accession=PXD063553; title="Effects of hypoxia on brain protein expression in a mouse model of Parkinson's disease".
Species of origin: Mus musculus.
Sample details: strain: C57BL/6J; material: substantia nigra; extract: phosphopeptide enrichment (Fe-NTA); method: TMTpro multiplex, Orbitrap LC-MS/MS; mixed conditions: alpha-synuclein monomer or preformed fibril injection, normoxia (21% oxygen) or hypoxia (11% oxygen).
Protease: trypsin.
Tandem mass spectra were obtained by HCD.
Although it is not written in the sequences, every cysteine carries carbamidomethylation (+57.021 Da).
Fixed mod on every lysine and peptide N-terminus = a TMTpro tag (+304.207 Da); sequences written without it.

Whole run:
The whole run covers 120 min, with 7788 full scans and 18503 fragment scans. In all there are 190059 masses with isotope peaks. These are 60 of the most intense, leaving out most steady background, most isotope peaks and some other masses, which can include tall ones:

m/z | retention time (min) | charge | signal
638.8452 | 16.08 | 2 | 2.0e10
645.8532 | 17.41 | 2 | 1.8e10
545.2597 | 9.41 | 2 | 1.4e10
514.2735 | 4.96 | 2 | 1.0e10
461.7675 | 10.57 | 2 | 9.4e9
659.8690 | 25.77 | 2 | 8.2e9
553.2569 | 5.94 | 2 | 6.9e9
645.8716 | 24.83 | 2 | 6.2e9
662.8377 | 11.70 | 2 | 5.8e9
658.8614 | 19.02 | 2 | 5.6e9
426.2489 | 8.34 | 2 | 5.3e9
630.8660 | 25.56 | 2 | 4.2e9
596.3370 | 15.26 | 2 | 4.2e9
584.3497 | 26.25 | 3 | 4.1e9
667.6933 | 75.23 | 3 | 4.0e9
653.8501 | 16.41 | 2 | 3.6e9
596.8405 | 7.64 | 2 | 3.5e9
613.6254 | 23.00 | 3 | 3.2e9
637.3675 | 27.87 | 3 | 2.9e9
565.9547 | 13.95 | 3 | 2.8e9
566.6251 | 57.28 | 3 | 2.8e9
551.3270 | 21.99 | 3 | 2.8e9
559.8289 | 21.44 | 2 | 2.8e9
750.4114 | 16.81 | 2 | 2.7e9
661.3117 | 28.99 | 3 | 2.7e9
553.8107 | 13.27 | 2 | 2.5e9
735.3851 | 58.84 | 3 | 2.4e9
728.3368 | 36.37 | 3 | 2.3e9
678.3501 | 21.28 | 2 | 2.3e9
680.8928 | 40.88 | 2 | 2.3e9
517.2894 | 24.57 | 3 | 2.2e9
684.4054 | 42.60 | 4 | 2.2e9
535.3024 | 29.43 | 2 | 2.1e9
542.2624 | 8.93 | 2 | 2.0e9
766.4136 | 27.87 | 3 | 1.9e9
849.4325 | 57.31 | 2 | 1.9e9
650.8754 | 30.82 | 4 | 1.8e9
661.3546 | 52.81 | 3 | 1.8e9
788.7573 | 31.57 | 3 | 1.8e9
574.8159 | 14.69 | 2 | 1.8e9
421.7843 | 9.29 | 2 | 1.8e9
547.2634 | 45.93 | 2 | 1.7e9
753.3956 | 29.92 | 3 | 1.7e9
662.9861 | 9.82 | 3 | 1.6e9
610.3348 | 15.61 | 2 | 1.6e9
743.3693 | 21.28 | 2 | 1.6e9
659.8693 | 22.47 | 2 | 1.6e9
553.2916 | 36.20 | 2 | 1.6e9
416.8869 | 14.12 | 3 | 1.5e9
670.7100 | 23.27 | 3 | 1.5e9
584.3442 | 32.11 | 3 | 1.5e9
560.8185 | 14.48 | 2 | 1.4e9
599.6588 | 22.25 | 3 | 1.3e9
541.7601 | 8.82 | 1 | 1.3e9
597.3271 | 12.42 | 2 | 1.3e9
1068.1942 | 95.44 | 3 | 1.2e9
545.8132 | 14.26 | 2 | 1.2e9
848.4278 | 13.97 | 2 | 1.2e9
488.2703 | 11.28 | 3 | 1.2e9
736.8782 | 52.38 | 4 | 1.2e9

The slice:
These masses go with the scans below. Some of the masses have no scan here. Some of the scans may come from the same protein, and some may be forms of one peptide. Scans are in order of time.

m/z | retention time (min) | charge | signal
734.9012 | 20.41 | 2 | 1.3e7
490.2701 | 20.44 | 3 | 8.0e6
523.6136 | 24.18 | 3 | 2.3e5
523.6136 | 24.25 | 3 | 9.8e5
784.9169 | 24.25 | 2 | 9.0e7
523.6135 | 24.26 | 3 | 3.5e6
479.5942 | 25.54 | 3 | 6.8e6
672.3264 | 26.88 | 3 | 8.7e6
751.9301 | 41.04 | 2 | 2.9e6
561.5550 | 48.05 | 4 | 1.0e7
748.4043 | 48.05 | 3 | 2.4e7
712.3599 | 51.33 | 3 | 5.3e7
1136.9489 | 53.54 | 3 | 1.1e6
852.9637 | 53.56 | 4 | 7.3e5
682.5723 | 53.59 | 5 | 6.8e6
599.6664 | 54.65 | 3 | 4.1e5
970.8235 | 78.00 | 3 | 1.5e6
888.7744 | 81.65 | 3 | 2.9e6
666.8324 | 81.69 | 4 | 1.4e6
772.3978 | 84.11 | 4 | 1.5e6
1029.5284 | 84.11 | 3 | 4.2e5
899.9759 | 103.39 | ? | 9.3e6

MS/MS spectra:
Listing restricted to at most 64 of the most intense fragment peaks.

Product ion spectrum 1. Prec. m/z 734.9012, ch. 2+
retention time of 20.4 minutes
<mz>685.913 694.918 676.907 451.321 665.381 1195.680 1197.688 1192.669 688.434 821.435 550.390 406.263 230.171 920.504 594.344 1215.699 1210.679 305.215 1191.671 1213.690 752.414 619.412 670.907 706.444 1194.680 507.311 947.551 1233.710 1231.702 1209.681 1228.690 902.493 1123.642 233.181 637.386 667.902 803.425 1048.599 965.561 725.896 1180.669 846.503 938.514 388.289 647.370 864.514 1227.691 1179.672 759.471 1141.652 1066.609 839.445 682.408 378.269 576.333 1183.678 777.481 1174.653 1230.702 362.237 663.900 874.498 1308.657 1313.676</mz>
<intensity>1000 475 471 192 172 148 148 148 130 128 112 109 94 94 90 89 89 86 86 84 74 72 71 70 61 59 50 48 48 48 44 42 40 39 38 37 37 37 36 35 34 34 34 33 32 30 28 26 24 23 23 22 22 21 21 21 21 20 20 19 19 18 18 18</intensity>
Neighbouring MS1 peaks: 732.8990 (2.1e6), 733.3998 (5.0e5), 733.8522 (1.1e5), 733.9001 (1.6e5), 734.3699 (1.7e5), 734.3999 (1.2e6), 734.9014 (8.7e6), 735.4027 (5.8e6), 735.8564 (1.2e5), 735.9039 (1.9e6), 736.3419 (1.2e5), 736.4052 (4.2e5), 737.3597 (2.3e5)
Candidate: TTSASS[Phospho]VK
Probability correct: 0.99
Protein: Microtubule-associated protein 4 (Map4, P27546)
Ions assigned: whole tag (305.215), a1 (378.269), b1 (406.263), y1 (451.321), b2 (507.311), y2 (550.390), b3-H2O (576.333), b3 (594.344), y3-H3PO4 (619.412), a4 (637.386), b4-H2O (647.370), b4 (665.381), p-H3PO4^2 (685.913), y4-H3PO4 (706.444), p-H2O^2 (725.896), b5 (752.414), y5-H3PO4 (777.481), b6-H3PO4 (821.435), y6-H3PO4 (864.514), b7-H3PO4 (920.504), y7-H3PO4 (965.561)

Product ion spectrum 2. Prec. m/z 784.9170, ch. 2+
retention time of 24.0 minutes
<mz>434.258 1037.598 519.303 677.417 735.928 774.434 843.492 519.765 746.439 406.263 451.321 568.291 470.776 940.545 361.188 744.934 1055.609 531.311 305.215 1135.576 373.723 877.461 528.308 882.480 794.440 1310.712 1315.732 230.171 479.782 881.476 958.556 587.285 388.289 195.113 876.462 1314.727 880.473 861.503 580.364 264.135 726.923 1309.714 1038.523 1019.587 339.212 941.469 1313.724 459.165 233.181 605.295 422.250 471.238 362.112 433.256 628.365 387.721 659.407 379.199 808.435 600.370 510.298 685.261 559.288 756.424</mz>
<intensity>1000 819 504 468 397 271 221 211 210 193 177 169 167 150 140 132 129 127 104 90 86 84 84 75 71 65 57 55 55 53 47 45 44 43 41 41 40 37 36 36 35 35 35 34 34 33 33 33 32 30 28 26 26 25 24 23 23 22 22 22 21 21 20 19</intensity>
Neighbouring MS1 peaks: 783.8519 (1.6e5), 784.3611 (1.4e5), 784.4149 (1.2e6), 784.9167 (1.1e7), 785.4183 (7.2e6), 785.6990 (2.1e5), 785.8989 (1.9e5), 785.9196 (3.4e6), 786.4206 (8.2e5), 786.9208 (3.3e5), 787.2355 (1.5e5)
Candidate: EPPPS[Phospho]PEK
Probability correct: 0.99
Protein: Microtubule-associated protein 4 (Map4, P27546) (or a close relative)
Ions assigned: int(PP) (195.113), whole tag (305.215), int(PPS[Phospho]) (362.112), y4-H3PO4^2 (373.723), a1 (406.263), y5-H3PO4^2 (422.250), b1 (434.258), y1 (451.321), int(PPPS[Phospho]) (459.165), y6-H3PO4^2 (470.776), y5^2 (471.238), y7-H3PO4^2 (519.303), y6^2 (519.765), b2 (531.311), y7-H2O^2 (559.288), y7^2 (568.291), y2 (580.364), a3 (600.370), b3 (628.365), y3-H2O (659.407), y3 (677.417), int(PPPS[Phospho]PE) (685.261), p-H3PO4^2 (735.928), y4-H3PO4 (746.439), b5-H3PO4 (794.440), y5-H3PO4 (843.492), y6-H3PO4 (940.545), y5 (941.469), y7-H3PO4 (1037.598), y6 (1038.523), y7 (1135.576)

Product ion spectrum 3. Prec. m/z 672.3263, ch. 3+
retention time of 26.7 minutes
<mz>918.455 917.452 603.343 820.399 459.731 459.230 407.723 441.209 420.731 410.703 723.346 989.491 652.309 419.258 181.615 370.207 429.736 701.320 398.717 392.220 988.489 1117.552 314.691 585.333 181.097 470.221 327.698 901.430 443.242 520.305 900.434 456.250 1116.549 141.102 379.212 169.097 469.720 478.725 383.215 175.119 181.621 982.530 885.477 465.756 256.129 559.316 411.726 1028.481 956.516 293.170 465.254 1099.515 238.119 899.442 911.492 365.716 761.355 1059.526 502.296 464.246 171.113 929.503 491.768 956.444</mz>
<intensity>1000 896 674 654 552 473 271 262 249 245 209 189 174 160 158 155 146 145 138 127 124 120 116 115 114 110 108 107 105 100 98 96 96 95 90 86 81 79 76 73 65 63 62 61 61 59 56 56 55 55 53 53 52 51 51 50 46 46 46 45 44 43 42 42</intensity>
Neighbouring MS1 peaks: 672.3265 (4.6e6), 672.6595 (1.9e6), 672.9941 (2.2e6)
Candidate: NTT[Phospho]PTGAAPPAGMTSTR
Probability correct: 0.95
Protein: Microtubule-associated protein 4 (Map4, P27546)
Ions assigned: int(AP-CO) (141.102), int(AP) (169.097), y1 (175.119), int(PTG-H2O) (238.119), int(PTG) (256.129), y8^2 (410.703), b1 (419.258), y9^2 (459.230), y9^2 13C (459.731), y4 (464.246), b2-H2O (502.296), b2 (520.305), b3-H3PO4 (603.343), y6 (652.309), b3 (701.320), y7 (723.346), y8 (820.399), y9-H2O (899.442), y9 (917.452), y9 13C (918.455), b7-H3PO4 (929.503), b6 (956.444), y10 (988.489), y11 (1059.526), y12-NH3 (1099.515), y12 (1116.549), y12 13C (1117.552)

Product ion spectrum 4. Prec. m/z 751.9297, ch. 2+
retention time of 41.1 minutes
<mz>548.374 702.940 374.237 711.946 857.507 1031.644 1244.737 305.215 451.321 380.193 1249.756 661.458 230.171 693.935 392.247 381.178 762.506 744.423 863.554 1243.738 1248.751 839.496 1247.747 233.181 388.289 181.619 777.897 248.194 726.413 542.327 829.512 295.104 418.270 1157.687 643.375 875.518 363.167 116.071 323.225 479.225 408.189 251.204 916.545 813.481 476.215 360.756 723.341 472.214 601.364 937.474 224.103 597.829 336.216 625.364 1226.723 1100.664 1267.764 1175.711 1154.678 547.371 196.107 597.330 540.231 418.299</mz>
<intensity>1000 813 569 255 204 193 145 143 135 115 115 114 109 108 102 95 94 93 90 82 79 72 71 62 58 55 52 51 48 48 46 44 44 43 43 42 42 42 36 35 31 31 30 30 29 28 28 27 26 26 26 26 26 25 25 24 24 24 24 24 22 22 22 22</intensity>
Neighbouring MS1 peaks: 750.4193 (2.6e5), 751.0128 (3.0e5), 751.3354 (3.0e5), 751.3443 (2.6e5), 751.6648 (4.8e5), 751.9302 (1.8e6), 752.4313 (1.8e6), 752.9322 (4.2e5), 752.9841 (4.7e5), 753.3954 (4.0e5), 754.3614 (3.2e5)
Candidate: S[Phospho]PATTLPK
Probability correct: 0.99
Protein: Microtubule-associated protein 4 (Map4, P27546)
Ions assigned: whole tag (305.215), y1 (451.321), b1 (472.214), b3-H3PO4 (542.327), y2 (548.374), b4-H3PO4 (643.375), y3 (661.458), p-H3PO4^2 (702.940), b4-H2O (723.341), b5-H3PO4 (744.423), y4 (762.506), b6-H3PO4 (857.507), y5 (863.554), b6-H2O (937.474), y7 (1031.644)

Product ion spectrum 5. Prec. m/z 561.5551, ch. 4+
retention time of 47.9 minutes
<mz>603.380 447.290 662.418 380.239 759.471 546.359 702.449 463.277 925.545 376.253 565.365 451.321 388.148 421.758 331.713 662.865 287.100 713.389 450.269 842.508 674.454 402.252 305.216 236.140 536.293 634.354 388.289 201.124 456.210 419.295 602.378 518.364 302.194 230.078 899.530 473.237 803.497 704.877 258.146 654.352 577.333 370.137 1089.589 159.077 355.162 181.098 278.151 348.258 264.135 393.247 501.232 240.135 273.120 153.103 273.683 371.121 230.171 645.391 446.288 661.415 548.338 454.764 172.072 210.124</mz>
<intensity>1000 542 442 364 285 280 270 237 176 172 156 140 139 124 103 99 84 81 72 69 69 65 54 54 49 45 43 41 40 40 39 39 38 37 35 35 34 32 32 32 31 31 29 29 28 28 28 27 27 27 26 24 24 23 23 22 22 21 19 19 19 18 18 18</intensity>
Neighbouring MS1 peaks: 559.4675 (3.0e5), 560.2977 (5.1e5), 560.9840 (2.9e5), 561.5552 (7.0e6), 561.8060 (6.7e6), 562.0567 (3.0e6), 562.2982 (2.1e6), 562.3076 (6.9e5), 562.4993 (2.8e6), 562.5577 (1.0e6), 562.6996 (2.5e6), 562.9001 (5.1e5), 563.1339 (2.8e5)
Candidate: AAVGVTGNDITT[Phospho]PPNK
Probability correct: 0.95
Protein: Microtubule-associated protein 4 (Map4, P27546)
Ions assigned: int(TG) (159.077), int(GN) (172.072), int(VT) (201.124), int(ND) (230.078), int(GVT-H2O) (240.135), int(GVT) (258.146), int(TGN) (273.120), int(GND) (287.100), whole tag (305.216), y3^2 (331.713), a1 (348.258), b1 (376.253), y4^2 (380.239), int(TGND) (388.148), a2 (419.295), y5-H3PO4^2 (421.758), b2 (447.290), y1 (451.321), a3 (518.364), b3 (546.359), y2-NH3 (548.338), y2 (565.365), b4 (603.380), y3-NH3 (645.391), y3 (662.418), a5 (674.454), b5 (702.449), y4 (759.471), b6 (803.497), b7-H2O (842.508), b9 (1089.589)

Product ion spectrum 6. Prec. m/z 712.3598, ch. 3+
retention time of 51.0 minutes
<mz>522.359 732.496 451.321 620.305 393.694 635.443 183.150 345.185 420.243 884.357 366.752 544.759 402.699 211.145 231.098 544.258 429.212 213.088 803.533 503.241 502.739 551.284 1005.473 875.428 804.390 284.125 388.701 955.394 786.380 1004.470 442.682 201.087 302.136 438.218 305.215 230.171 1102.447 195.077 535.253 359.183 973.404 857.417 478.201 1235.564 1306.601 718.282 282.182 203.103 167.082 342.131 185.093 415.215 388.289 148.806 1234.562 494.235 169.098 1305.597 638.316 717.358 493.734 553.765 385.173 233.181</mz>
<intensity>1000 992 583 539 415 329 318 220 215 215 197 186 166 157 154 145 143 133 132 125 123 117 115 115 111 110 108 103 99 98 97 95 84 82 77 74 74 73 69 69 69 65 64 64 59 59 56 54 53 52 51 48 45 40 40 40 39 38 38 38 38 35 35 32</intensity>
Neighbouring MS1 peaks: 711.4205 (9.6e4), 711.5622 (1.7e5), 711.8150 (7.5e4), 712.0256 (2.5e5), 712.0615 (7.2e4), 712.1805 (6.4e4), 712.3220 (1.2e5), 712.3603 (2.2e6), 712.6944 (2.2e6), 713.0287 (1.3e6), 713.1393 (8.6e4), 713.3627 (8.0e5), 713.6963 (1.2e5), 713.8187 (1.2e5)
Candidate: DMS[Phospho]PSAETEAPLAK
Probability correct: 0.99
Protein: Microtubule-associated protein 4 (Map4, P27546)
Ions assigned: int(PS-H2O) (167.082), int(AP) (169.098), int(PL-CO) (183.150), int(PS) (185.093), int(AE) (201.087), int(ET-CO) (203.103), int(PL) (211.145), int(ET-H2O) (213.088), int(ET) (231.098), int(APL) (282.182), int(AET-H2O) (284.125), int(AET) (302.136), whole tag (305.215), y4^2 (366.752), int(PSAE) (385.173), b1 (420.243), y1 (451.321), y2 (522.359), b2 (551.284), b3-H3PO4 (620.305), y3 (635.443), b4-H3PO4 (717.358), b3 (718.282), y4 (732.496), y5 (803.533), b5-H3PO4 (804.390), b6-H3PO4 (875.428), b5-H2O (884.357), b6-H2O (955.394), b6 (973.404), b7-H3PO4 (1004.470), b7-H3PO4 13C (1005.473), b7 (1102.447), b9-H3PO4 (1234.562), b10-H3PO4 (1305.597), b10-H3PO4 13C (1306.601)

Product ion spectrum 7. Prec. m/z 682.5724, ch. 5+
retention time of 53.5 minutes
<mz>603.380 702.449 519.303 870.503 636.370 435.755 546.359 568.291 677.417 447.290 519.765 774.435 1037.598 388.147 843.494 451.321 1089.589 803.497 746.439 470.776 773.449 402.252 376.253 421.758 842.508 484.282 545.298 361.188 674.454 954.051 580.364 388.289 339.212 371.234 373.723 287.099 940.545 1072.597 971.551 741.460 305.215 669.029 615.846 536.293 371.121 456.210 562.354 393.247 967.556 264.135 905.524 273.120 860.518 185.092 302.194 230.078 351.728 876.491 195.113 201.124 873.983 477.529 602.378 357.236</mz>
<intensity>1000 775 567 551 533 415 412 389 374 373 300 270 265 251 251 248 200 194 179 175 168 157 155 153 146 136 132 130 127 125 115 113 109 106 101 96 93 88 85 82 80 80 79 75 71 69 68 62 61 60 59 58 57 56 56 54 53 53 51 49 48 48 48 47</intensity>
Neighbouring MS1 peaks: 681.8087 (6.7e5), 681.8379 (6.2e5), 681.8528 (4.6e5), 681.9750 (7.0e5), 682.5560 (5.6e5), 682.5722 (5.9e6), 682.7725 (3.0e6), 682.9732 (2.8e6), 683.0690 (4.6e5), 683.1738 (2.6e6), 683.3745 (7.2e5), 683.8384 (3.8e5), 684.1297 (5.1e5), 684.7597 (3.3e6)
Against scan 5, this peptide measures about 1165.63 Da heavier. Shared peaks include that scan's b1, b2, b3, b4, b5, b6, b9 and y1.
Candidate: AAVGVTGNDITTPPNKEPPPS[Phospho]PEK
Probability correct: 0.99
Protein: Microtubule-associated protein 4 (Map4, P27546)
Ions assigned: int(PP) (195.113), int(VT) (201.124), int(ND) (230.078), int(TGN) (273.120), int(GND) (287.099), whole tag (305.215), y3^2 (339.212), y4-H3PO4^2 (373.723), b1 (376.253), int(TGND) (388.147), b2 (447.290), y1 (451.321), y6-H3PO4^2 (470.776), y7-H3PO4^2 (519.303), y6^2 (519.765), b3 (546.359), y2-H2O (562.354), y7^2 (568.291), y2 (580.364), b4 (603.380), y12^3 (669.029), a5 (674.454), y3 (677.417), b5 (702.449), int(PPNK) (741.460), y4-H3PO4 (746.439), int(PNKE) (773.449), b6 (803.497), b7-H2O (842.508), y5-H3PO4 (843.494), b7 (860.518), int(PPNKE) (870.503), y11-H3PO4^2 (905.524), y6-H3PO4 (940.545), y12-H3PO4^2 (954.051), int(PPNKEP) (967.556), y7-H3PO4 (1037.598), b9 (1089.589)

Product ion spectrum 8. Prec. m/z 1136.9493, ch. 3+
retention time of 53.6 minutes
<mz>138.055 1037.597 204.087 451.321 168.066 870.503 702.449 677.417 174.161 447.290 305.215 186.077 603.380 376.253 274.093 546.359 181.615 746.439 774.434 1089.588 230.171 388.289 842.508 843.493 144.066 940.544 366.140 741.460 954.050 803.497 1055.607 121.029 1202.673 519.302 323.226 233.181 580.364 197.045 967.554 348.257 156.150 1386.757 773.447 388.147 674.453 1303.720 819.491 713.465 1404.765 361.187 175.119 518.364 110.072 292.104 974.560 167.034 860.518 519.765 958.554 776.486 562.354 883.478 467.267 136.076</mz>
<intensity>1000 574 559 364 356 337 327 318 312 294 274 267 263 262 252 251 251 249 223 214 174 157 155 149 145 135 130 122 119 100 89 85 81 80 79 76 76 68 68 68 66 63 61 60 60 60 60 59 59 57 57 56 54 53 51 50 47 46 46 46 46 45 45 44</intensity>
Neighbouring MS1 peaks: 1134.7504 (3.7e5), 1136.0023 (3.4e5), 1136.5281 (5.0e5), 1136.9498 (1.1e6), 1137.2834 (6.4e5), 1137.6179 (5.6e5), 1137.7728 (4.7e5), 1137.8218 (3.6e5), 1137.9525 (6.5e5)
Same neutral mass as scan 7, in a different charge state and at about the same time. The peaks in common include scan 7's b5, b6, b7, b9, y1, y2, y3 and y6^2.
Candidate: AAVGVTGNDITTPPNKEPPPS[Phospho]PEK
Probability correct: 0.99
Protein: Microtubule-associated protein 4 (Map4, P27546)
Ions assigned: whole tag (305.215), a1 (348.257), b1 (376.253), int(TGND) (388.147), b2 (447.290), y1 (451.321), a3 (518.364), y7-H3PO4^2 (519.302), y6^2 (519.765), b3 (546.359), y2-H2O (562.354), y2 (580.364), b4 (603.380), a5 (674.453), y3 (677.417), b5 (702.449), int(PPNK) (741.460), y4-H3PO4 (746.439), int(PNKE) (773.447), b6 (803.497), b7-H2O (842.508), y5-H3PO4 (843.493), b7 (860.518), int(PPNKE) (870.503), y6-H3PO4 (940.544), y12-H3PO4^2 (954.050), int(PPNKEP) (967.554), b8 (974.560), y7-H3PO4 (1037.597), b9 (1089.588), b10 (1202.673), b11 (1303.720), b12-H2O (1386.757), b12 (1404.765)

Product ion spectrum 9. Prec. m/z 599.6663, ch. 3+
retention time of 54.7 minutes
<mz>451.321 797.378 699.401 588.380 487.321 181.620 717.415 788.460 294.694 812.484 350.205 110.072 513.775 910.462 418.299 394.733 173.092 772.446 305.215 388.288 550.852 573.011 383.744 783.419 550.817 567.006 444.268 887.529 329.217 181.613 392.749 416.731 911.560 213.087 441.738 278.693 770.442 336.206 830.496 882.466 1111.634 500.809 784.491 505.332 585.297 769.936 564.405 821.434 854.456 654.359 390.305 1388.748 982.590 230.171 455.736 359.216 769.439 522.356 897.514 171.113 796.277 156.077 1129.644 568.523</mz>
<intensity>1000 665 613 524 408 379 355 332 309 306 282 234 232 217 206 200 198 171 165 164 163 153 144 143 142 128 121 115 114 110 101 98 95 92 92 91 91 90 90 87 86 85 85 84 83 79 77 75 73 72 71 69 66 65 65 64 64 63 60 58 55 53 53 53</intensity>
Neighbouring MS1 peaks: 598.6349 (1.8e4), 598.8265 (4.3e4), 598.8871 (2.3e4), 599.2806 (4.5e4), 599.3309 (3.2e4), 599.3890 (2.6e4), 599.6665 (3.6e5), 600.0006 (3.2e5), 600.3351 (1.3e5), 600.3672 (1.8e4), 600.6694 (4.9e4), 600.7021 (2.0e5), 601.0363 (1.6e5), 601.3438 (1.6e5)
Candidate: LS[Phospho]PDIVAEHK
Probability correct: 0.99
Protein: NAD(P)H dehydrogenase [quinone] 1 (Nqo1, Q64669)
Ions assigned: imm(H) (110.072), int(VA) (171.113), int(PD) (213.087), y2^2 (294.694), whole tag (305.215), y3^2 (359.216), a1 (390.305), y4^2 (394.733), b1 (418.299), y5^2 (444.268), y1 (451.321), b2-H3PO4 (487.321), y6^2 (500.809), p-H3PO4^3 (567.006), b2 (585.297), y2 (588.380), a3 (654.359), b4-H3PO4 (699.401), y4-H2O (770.442), y4 (788.460), b4 (797.378), b5-H3PO4 (812.484), a5 (882.466), y5 (887.529), b5 (910.462), b6-H3PO4 (911.560), b7-H3PO4 (982.590), b8-H3PO4 (1111.634)

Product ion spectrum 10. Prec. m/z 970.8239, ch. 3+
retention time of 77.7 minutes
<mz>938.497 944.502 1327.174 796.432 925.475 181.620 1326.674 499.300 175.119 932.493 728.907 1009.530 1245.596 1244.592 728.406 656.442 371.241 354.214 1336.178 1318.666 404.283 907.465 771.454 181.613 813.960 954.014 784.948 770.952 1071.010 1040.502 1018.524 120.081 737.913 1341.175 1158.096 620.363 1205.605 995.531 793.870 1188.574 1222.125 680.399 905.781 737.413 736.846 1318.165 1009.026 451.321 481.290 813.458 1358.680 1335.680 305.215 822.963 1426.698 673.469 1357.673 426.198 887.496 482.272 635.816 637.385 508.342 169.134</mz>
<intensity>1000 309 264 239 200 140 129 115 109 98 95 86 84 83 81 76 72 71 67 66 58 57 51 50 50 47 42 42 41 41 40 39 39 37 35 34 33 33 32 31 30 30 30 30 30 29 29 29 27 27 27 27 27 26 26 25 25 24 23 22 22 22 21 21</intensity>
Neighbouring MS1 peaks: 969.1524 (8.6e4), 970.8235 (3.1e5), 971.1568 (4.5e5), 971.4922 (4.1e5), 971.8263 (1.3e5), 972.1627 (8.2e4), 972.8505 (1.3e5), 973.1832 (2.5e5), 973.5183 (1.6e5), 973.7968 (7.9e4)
Candidate: VLRPPGGGSNFS[Phospho]LGFDEPAEQPVR
Probability correct: 0.95
Protein: Jupiter microtubule associated homolog 1 (Jpt1, P97825)
Ions assigned: imm(F) (120.081), y1 (175.119), whole tag (305.215), y3-NH3 (354.214), y3 (371.241), b1 (404.283), int(PAEQ) (426.198), y4-H2O (481.290), y4-NH3 (482.272), y4 (499.300), b10^2 (620.363), b3-NH3 (656.442), b3 (673.469), b12-H3PO4^2 (728.406), b12-H3PO4^2 13C (728.907), b13-H3PO4^2 (784.948), y7 (796.432), b14-H3PO4^2 (813.458), b14-H3PO4^2 13C (813.960), y8-H2O (907.465), y8 (925.475), b16-H3PO4^2 (944.502), b17-H3PO4^2 (1009.026), y9 (1040.502), y11 (1244.592), y11 13C (1245.596), y12 (1357.673), y12 13C (1358.680), y13-H3PO4 (1426.698)

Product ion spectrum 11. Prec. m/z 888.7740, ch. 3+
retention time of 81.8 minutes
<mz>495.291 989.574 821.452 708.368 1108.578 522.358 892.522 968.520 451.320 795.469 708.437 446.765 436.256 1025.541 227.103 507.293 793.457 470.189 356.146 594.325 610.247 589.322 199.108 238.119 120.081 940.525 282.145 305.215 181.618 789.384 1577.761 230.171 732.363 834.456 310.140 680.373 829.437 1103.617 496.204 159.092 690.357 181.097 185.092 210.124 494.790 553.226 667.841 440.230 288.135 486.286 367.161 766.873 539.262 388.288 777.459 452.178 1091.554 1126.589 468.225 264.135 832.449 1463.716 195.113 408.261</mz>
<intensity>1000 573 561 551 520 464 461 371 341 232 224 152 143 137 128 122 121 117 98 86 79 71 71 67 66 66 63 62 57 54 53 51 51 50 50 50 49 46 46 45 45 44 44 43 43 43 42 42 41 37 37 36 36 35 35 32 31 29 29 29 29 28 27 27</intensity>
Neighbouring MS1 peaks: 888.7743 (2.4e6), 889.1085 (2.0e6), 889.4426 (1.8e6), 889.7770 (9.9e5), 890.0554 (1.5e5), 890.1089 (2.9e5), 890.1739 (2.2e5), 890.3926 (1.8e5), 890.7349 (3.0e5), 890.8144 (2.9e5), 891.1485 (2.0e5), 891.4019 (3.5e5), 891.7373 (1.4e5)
Candidate: MASNIFGT[Phospho]PEENPPSWAK
Probability correct: 0.99
Protein: Jupiter microtubule associated homolog 1 (Jpt1, P97825)
Ions assigned: imm(F) (120.081), imm(W) (159.092), int(PS) (185.092), int(PP) (195.113), int(PE-CO) (199.108), int(PE) (227.103), int(PPS-H2O) (264.135), int(PPS) (282.145), whole tag (305.215), int(PEE) (356.146), a1 (408.261), b1 (436.256), y5^2 (446.765), y1 (451.320), int(PPSW) (468.225), int(PEEN) (470.189), y6-H2O^2 (486.286), y6^2 (495.291), b2 (507.293), y2 (522.358), int(PPSWA) (539.262), b3 (594.325), a4 (680.373), b4-H2O (690.357), b4 (708.368), y3 (708.437), y4-H2O (777.459), a5 (793.457), y4 (795.469), b5 (821.452), y5 (892.522), a6 (940.525), b6 (968.520), y6 (989.574), b7 (1025.541), y7 (1103.617), b8-H3PO4 (1108.578), b11-H3PO4 (1463.716), b12-H3PO4 (1577.761)

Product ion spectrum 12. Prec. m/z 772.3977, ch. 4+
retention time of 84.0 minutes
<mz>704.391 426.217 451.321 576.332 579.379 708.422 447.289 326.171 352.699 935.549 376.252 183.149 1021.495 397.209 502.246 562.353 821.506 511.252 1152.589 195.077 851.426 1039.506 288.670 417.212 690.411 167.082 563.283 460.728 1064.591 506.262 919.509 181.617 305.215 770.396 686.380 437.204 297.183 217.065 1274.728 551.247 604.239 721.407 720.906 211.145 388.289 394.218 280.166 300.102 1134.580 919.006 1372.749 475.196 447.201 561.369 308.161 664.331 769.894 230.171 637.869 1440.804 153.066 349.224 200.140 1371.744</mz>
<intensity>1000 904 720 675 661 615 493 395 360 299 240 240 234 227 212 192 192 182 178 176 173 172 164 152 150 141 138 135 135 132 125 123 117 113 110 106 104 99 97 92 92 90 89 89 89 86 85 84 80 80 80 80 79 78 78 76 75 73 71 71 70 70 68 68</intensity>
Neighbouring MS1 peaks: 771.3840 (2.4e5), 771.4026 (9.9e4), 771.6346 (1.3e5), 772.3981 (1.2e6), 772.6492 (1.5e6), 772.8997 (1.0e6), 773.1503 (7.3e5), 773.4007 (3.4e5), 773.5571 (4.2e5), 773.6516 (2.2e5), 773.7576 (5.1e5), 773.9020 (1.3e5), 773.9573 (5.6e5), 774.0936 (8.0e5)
Candidate: AAEQM[Oxidation]STLPIDAPS[Phospho]PLENLEQK
Probability correct: 0.99
Protein: Microtubule-associated protein 4 (Map4, P27546)
Ions assigned: int(LP-CO) (183.149), int(LP) (211.145), whole tag (305.215), int(PID) (326.171), b1 (376.252), int(PIDA) (397.209), b2 (447.289), y1 (451.321), int(PS[Phospho]PL) (475.196), y2-H2O (561.369), y2-NH3 (562.353), b3 (576.332), y2 (579.379), int(PS[Phospho]PLE) (604.239), y8^2 (637.869), b4-H2O (686.380), y3-H2O (690.411), b4 (704.391), y3 (708.422), y10-H3PO4^2 (720.906), y10-H3PO4^2 13C (721.407), y10^2 (769.894), y10^2 13C (770.396), y4 (821.506), b5 (851.426), y14-H3PO4^2 (919.006), y14-H3PO4^2 13C (919.509), y5 (935.549), b7-H2O (1021.495), b7 (1039.506), y6 (1064.591), b8-H2O (1134.580), b8 (1152.589), y8 (1274.728), y10-H3PO4 (1440.804)

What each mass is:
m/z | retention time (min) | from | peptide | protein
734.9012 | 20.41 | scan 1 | TTSASS[Phospho]VK | Map4
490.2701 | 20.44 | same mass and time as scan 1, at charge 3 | TTSASS[Phospho]VK | Map4
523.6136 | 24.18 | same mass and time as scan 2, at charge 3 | EPPPS[Phospho]PEK | Map4 (or a close relative)
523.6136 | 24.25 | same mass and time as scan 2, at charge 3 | EPPPS[Phospho]PEK | Map4 (or a close relative)
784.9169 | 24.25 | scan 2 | EPPPS[Phospho]PEK | Map4 (or a close relative)
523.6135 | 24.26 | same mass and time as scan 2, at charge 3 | EPPPS[Phospho]PEK | Map4 (or a close relative)
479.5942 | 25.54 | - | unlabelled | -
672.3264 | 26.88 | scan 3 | NTT[Phospho]PTGAAPPAGMTSTR | Map4
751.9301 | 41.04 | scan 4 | S[Phospho]PATTLPK | Map4
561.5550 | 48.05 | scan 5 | AAVGVTGNDITT[Phospho]PPNK | Map4
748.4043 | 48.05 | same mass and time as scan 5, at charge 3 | AAVGVTGNDITT[Phospho]PPNK | Map4
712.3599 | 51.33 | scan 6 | DMS[Phospho]PSAETEAPLAK | Map4
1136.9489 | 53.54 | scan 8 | AAVGVTGNDITTPPNKEPPPS[Phospho]PEK | Map4
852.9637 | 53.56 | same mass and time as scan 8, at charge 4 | AAVGVTGNDITTPPNKEPPPS[Phospho]PEK | Map4
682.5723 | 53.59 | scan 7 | AAVGVTGNDITTPPNKEPPPS[Phospho]PEK | Map4
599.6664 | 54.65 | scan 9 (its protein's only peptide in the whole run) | LS[Phospho]PDIVAEHK | Nqo1 (rests on one peptide)
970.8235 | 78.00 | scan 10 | VLRPPGGGSNFS[Phospho]LGFDEPAEQPVR | Jpt1
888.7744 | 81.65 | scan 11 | MASNIFGT[Phospho]PEENPPSWAK | Jpt1
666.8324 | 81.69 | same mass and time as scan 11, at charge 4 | MASNIFGT[Phospho]PEENPPSWAK | Jpt1
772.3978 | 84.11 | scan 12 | AAEQM[Oxidation]STLPIDAPS[Phospho]PLENLEQK | Map4
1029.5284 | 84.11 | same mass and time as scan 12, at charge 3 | AAEQM[Oxidation]STLPIDAPS[Phospho]PLENLEQK | Map4
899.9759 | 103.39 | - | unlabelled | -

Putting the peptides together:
- Scans 1, 2, 3, 4, 5, 6, 7, 8 and 12: 8 peptides of Microtubule-associated protein 4 (Map4, P27546). These scans cover residues 515-528, 604-625, 647-670, 798-805, 836-843 and 845-861 of its 1125 residues. 1 of the peptides could also come from a close relative.
- Scans 10 and 11: 2 peptides of Jupiter microtubule associated homolog 1 (Jpt1, P97825). These scans cover residues 20-43 and 47-64 of its 154 residues.